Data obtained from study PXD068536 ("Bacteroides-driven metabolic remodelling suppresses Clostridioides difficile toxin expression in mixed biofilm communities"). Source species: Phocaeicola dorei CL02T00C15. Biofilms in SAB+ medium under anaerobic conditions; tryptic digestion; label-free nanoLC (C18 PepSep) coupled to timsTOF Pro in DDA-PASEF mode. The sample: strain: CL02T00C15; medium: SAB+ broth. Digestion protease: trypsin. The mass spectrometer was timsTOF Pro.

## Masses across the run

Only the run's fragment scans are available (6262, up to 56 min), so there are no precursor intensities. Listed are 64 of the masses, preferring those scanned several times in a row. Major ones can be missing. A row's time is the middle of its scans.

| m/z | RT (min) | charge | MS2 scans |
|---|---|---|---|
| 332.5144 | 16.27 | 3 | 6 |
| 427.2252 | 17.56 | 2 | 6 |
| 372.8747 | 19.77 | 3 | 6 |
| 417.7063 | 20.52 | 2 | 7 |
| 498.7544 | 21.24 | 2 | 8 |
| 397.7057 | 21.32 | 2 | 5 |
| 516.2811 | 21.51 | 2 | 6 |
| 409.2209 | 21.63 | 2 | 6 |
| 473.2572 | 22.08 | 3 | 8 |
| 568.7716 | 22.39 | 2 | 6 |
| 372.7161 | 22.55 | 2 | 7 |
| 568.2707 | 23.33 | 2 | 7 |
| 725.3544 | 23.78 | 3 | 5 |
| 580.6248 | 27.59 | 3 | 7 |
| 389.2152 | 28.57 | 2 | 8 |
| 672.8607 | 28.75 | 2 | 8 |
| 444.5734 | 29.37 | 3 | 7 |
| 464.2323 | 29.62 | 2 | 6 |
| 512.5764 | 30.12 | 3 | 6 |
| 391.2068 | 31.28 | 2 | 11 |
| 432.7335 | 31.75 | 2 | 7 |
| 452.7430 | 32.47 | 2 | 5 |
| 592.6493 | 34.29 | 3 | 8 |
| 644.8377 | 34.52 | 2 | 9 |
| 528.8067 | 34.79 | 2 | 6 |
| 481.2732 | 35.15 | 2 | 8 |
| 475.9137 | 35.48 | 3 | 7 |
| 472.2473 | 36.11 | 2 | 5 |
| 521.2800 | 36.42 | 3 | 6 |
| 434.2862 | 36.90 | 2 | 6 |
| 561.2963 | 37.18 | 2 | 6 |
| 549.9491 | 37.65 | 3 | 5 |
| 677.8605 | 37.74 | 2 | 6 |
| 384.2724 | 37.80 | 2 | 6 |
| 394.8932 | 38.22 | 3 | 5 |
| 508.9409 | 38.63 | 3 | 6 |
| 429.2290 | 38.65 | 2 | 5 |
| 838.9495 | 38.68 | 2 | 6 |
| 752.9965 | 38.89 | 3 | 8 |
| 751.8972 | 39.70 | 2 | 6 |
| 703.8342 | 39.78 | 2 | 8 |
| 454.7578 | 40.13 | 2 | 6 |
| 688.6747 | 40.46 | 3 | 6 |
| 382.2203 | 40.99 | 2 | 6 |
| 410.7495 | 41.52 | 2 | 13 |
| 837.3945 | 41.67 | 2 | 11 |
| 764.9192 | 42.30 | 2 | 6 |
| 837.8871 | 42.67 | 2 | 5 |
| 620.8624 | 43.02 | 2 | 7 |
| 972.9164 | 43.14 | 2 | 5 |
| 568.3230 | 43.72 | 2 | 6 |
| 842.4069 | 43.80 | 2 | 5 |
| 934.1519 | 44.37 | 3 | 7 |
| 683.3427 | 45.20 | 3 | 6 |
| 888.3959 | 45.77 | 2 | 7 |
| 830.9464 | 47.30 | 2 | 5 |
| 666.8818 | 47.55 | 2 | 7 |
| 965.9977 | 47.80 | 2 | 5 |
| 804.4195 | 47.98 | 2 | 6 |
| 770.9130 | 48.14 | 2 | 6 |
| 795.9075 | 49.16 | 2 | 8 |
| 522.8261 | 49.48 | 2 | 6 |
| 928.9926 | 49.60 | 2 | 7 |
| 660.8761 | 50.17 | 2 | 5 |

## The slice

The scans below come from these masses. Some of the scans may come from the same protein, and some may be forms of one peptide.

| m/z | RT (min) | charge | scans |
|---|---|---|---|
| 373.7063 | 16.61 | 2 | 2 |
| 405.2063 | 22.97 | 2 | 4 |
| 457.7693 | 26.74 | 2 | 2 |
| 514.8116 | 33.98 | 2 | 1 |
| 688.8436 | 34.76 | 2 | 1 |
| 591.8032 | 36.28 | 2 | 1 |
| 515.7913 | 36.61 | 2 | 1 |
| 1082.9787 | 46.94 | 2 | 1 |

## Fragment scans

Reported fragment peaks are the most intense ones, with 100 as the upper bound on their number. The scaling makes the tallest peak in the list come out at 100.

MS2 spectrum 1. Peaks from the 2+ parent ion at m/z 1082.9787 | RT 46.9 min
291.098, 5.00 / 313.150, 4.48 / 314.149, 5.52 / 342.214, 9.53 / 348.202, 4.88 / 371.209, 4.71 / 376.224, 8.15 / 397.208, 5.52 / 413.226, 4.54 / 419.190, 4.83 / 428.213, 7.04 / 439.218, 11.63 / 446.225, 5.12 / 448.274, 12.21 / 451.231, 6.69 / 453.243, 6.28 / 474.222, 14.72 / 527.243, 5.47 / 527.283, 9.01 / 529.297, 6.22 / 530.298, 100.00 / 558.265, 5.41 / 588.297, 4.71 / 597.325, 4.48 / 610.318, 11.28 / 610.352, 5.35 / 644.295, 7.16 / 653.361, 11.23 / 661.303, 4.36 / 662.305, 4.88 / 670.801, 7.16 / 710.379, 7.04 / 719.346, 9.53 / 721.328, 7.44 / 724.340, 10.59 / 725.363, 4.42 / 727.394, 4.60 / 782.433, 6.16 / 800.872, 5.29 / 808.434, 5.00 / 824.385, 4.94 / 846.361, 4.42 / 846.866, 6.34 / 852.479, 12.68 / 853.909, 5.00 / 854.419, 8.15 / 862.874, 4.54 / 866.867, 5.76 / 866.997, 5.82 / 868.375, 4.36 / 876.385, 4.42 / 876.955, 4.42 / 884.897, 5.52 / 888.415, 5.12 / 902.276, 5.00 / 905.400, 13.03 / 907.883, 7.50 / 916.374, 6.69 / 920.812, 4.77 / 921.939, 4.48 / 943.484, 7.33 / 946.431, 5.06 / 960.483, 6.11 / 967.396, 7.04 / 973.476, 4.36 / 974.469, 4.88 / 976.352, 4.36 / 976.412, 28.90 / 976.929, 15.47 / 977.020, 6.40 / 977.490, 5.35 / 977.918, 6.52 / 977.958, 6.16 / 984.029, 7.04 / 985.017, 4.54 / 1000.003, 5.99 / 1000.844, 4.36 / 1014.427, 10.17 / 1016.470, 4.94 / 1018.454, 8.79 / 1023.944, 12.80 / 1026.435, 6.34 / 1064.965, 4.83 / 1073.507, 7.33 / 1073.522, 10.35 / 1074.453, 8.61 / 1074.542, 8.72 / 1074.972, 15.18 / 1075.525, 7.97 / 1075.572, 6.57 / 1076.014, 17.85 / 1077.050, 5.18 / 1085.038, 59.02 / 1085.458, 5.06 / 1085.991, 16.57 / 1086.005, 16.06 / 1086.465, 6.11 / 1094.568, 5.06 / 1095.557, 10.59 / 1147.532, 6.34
Candidate: SSDIATSGWGNAYMDGIEYK
Confidence: good
Protein: Fimbrillin family protein (DWW04_03820, A0A412ZJ21)
Fragment matches:
y3: 439.218
a5: 446.225
b5: 474.222
b7-H2O: 644.295
b7: 662.305
y6: 724.340
y15(2+): 846.361
y15(2+)+i: 846.866
b9: 905.400
y8: 1018.454
p-NH3(2+): 1074.453

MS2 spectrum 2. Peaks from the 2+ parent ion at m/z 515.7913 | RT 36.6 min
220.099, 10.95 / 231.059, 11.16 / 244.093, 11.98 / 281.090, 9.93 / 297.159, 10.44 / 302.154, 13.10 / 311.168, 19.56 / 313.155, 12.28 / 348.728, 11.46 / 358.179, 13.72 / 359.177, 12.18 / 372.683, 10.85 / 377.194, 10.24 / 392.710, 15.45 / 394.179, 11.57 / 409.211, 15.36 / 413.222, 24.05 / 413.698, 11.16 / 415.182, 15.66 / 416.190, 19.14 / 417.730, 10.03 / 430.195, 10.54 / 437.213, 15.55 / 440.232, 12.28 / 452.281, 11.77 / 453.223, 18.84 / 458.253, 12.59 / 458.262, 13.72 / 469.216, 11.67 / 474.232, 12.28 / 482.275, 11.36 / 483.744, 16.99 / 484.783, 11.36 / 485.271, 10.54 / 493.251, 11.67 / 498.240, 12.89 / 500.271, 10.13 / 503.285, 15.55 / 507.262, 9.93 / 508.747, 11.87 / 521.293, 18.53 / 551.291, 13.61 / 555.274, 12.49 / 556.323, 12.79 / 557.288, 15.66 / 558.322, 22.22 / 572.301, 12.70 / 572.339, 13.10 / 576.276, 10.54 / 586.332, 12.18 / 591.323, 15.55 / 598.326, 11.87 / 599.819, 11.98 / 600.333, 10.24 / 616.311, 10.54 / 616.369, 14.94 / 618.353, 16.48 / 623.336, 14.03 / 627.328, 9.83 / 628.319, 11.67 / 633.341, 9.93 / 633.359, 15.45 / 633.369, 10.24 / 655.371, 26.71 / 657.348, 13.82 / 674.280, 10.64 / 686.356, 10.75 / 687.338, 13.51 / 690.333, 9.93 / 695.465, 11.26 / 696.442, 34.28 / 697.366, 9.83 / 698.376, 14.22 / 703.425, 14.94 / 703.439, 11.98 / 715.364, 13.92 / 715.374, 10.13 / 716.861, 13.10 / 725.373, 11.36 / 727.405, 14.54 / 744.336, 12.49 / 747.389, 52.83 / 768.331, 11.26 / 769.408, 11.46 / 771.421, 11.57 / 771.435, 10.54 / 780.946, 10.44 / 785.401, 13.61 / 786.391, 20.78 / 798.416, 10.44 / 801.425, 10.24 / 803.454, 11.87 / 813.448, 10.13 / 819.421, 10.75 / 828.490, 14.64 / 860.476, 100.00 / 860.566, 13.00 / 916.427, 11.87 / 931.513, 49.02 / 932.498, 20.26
Candidate: VALDDIAVSK
Confidence: firm
Protein: DNA helicase RecQ (recQ, A0A5C6KYY2)
Fragment matches:
b6: 627.328
b7: 698.376
y7: 747.389
y8: 860.476
y9: 931.513

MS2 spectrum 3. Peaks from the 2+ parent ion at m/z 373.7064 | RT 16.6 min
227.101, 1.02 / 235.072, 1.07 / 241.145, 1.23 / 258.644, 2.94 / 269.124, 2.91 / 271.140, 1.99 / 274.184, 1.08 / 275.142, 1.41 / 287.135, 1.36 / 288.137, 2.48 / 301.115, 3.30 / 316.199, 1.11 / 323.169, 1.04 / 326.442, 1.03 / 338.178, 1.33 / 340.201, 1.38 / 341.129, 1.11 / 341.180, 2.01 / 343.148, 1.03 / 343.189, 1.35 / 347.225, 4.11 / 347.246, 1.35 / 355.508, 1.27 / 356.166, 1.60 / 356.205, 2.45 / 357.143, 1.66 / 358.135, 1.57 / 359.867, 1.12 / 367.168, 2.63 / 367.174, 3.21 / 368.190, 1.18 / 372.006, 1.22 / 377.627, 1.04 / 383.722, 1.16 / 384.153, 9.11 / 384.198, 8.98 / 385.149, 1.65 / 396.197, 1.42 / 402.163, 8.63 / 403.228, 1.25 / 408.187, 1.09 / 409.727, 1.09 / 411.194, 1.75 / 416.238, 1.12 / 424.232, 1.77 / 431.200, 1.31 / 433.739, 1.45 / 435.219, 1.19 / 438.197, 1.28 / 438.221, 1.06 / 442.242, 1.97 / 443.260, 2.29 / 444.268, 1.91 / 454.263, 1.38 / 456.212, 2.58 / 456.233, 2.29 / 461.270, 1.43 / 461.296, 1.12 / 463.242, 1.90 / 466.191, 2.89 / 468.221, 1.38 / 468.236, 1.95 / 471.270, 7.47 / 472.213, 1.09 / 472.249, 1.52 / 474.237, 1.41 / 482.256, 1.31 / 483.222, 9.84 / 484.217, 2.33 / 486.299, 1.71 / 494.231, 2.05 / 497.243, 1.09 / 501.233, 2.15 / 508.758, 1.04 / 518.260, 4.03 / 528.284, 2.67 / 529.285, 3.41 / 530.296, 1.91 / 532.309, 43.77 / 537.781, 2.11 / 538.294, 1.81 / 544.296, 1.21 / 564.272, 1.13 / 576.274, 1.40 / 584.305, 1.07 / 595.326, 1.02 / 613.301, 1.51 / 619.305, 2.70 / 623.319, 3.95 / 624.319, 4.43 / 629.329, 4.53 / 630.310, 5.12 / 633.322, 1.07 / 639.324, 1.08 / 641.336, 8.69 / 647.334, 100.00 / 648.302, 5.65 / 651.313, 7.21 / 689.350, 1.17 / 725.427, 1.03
Candidate: VDANTVK
Confidence: firm
Protein: Calycin-like domain-containing protein (CE91St7_02860, A0A076IZW6)
Fragment matches:
int. ANT-H2O: 269.124
int. ANT: 287.135
int. DAN: 301.115
y3: 347.225
int. DANT: 402.163
y4-H2O: 443.260
y4: 461.270
b5-H2O: 483.222
b5: 501.233
y5: 532.309
y6-H2O: 629.329
y6-NH3: 630.310
y6: 647.334

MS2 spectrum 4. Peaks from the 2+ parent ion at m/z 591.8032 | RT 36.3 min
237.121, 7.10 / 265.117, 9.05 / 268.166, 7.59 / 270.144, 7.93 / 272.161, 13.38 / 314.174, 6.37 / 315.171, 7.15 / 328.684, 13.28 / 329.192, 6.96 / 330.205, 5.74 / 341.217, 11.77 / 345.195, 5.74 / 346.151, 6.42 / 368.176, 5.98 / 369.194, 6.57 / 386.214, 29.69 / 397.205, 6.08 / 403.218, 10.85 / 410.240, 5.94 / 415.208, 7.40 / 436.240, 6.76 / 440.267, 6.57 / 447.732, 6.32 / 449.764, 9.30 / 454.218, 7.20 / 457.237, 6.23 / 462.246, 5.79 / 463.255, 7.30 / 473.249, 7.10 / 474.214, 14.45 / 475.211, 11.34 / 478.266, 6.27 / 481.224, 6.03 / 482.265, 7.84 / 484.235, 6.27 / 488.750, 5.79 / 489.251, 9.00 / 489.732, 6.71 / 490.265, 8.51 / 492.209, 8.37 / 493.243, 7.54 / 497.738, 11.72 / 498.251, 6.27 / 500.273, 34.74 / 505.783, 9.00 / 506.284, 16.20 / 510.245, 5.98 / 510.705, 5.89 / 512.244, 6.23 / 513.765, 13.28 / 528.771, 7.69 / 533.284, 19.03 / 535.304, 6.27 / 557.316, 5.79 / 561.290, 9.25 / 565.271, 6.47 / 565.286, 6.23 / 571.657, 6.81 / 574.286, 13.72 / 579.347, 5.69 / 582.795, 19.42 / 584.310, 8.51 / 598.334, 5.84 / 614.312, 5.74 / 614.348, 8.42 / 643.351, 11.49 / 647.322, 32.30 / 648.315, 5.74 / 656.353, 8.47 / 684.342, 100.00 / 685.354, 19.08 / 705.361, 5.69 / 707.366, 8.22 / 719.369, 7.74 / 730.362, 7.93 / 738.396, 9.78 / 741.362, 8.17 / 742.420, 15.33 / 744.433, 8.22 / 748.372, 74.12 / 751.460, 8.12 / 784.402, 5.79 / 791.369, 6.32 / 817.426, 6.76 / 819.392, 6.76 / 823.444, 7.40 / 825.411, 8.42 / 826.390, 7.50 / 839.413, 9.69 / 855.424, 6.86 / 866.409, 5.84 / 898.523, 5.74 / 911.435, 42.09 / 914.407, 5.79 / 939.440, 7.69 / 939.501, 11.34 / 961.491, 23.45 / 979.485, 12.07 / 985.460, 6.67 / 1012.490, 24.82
Candidate: GITYTNFGPGR
Confidence: firm
Protein: Meso-diaminopimelate D-dehydrogenase (FSA04_18010, A0A5C6KX49)
Fragment matches:
b3: 272.161
y3: 329.192
y4-NH3: 369.194
y4: 386.214
y9-H2O(2+): 497.738
y5: 533.284
p-H2O(2+): 582.795
y6: 647.322
y7-H2O: 730.362
y7: 748.372
y8: 911.435
y9: 1012.490

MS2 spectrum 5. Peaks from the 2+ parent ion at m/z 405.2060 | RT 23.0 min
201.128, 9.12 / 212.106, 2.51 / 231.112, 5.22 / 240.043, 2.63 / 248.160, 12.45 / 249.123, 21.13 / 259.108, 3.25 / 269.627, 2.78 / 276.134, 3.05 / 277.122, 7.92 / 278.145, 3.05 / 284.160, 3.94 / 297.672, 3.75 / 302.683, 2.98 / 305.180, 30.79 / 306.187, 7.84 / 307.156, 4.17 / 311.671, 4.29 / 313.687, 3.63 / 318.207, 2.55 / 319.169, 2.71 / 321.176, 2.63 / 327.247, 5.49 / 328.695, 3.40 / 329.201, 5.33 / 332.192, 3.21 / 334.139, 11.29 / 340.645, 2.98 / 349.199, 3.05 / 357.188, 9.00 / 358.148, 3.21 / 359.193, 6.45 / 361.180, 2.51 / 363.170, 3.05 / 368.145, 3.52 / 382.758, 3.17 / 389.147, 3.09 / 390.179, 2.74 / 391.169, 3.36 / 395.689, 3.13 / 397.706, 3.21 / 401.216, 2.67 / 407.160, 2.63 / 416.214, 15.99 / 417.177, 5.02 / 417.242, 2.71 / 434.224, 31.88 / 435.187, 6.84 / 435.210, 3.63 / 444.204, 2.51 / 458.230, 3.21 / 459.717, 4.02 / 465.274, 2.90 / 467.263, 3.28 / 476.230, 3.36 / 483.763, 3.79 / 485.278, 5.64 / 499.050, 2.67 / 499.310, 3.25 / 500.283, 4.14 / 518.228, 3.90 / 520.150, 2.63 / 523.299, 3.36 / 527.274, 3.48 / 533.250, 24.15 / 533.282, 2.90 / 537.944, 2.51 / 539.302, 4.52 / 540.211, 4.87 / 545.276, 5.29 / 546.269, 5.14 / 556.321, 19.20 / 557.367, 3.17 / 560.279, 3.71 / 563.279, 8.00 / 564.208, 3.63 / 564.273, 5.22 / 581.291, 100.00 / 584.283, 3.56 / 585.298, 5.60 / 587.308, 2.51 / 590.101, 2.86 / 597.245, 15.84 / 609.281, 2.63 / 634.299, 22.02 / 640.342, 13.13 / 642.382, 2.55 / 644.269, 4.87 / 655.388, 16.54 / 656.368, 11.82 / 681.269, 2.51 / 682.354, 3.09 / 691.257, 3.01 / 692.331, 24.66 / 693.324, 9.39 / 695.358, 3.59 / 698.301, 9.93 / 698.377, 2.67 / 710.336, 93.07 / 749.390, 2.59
Candidate: VEFEGTK
Confidence: firm
Protein: Calycin-like domain-containing protein (CE91St7_02860, A0A076IZW6)
Fragment matches:
y2: 248.160
y3: 305.180
int. FEG: 334.139
y4-H2O: 416.214
y4: 434.224
int. FEGT: 435.187
y5-H2O: 563.279
y5: 581.291
y6-H2O: 692.331
y6: 710.336

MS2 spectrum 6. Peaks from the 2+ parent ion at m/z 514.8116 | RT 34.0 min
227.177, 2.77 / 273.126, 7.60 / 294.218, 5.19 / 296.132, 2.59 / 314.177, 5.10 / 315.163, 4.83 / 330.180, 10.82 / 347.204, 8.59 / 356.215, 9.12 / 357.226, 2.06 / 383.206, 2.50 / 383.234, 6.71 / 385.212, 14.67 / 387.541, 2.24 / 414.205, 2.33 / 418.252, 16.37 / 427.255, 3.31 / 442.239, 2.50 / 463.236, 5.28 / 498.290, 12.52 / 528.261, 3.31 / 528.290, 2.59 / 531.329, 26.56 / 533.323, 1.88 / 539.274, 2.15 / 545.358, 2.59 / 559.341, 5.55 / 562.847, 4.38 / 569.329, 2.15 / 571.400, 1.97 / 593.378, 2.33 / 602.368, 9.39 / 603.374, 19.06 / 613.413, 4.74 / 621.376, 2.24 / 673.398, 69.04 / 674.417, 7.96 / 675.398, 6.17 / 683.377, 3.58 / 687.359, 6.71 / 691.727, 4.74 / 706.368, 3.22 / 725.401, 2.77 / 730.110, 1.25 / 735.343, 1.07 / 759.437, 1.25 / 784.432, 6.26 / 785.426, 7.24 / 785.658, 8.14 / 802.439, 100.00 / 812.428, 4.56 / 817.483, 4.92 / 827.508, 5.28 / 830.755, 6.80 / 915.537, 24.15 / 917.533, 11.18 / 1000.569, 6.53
Candidate: IIEAAIAATR
Confidence: firm
Protein: Aminotransferase class I/II-fold pyridoxal phosphate-dependent enzyme (QNN11_13345, A0AA95HLE8)
Fragment matches:
b2: 227.177
y3-NH3: 330.180
y3: 347.204
b3: 356.215
b4: 427.255
b5: 498.290
y5: 531.329
y6: 602.368
y7: 673.398
y8-H2O: 784.432
y8-NH3: 785.426
y8: 802.439
y9: 915.537

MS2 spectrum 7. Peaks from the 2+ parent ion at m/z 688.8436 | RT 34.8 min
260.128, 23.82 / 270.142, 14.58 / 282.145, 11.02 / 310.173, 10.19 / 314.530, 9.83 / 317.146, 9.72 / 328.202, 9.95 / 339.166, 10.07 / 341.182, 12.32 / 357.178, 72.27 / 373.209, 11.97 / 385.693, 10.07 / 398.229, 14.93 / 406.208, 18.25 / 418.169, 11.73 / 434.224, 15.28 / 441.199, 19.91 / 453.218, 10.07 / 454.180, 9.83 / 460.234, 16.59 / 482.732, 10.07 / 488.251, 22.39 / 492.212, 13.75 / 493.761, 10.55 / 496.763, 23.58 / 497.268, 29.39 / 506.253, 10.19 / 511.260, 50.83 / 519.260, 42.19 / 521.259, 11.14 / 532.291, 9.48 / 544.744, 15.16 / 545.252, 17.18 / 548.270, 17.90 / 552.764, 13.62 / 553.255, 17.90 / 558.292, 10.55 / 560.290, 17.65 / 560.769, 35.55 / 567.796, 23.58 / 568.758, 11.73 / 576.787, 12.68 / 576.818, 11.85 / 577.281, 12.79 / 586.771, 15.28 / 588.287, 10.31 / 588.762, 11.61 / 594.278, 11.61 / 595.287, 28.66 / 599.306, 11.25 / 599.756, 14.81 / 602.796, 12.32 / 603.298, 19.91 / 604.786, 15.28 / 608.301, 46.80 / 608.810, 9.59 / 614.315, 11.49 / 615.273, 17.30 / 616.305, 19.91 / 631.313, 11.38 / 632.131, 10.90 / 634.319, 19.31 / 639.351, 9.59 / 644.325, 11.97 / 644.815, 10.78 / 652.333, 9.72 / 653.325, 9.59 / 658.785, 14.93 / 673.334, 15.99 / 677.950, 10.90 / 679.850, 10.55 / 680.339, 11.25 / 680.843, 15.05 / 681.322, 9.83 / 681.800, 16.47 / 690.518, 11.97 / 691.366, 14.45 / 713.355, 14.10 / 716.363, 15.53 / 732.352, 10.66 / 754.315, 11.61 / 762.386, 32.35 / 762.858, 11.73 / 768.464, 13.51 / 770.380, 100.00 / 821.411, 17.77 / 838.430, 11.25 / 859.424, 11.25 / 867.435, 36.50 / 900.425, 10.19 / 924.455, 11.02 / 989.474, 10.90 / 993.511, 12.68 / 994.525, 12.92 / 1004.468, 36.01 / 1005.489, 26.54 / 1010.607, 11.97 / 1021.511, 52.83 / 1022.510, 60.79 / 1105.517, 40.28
Candidate: ATVTSNSSFTSFK
Confidence: good
Protein: Fimbrillin family protein (DWW04_03820, A0A412ZJ21)
Fragment matches:
b4: 373.209
y10-NH3(2+): 544.744
y10(2+): 553.255
y11-NH3(2+): 594.278
y11(2+): 602.796
y12-NH3(2+): 644.815
y12(2+): 653.325
y6: 716.363
y9: 1004.468
y10: 1105.517

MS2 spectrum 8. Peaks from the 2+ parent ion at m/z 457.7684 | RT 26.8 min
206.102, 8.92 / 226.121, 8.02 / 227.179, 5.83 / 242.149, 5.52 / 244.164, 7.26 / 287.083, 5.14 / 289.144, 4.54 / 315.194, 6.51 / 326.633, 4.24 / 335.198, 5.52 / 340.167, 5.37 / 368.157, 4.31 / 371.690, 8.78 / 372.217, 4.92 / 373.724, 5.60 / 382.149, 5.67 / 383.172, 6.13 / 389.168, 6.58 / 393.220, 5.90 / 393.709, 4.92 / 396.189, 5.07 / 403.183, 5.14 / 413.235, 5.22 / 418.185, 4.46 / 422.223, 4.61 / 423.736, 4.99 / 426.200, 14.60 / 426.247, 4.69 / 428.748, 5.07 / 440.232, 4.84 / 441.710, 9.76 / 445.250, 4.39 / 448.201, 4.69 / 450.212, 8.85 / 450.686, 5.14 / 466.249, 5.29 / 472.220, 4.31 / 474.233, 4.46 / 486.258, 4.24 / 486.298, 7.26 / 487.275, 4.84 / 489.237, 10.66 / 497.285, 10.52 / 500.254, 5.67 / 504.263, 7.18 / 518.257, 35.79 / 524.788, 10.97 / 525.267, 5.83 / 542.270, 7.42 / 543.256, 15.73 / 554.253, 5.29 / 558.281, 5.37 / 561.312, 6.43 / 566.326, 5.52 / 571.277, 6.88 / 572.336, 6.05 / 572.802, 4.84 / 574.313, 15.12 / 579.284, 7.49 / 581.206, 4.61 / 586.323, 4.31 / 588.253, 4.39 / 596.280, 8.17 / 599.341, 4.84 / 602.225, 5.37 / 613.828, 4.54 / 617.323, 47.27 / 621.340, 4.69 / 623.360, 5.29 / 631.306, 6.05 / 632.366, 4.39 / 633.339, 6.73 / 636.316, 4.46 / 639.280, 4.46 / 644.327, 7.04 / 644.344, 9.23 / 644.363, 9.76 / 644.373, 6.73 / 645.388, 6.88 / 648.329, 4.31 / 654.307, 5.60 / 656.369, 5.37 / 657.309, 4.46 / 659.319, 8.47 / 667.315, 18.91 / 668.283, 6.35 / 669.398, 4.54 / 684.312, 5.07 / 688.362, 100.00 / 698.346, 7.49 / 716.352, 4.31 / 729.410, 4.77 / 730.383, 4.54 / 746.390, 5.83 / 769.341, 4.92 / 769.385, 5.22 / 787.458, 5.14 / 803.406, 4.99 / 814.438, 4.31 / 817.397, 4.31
Candidate: unknown

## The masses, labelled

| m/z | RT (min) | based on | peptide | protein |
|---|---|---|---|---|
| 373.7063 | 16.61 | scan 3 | VDANTVK | Calycin-like domain-containing protein (A0A076IZW6) |
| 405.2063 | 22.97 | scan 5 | VEFEGTK | Calycin-like domain-containing protein (A0A076IZW6) |
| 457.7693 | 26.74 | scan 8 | unassigned | - |
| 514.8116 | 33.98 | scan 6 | IIEAAIAATR | Aminotransferase class I/II-fold pyridoxal phosphate-dependent enzyme (A0AA95HLE8) |
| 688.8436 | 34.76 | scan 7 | ATVTSNSSFTSFK | Fimbrillin family protein (A0A412ZJ21) |
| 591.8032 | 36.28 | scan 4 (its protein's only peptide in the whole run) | GITYTNFGPGR | Meso-diaminopimelate D-dehydrogenase (A0A5C6KX49) (rests on one peptide) |
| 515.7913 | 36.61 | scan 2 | VALDDIAVSK | recQ |
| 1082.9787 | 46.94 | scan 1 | SSDIATSGWGNAYMDGIEYK | Fimbrillin family protein (A0A412ZJ21) |

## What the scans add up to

- Scans 1 and 7: 2 peptides of Fimbrillin family protein (DWW04_03820, A0A412ZJ21). These scans cover residues 48-60 and 68-87 of its 329 residues.
- Scans 3 and 5: 2 peptides of Calycin-like domain-containing protein (CE91St7_02860, A0A076IZW6). These scans cover residues 62-68 and 147-153 of its 153 residues.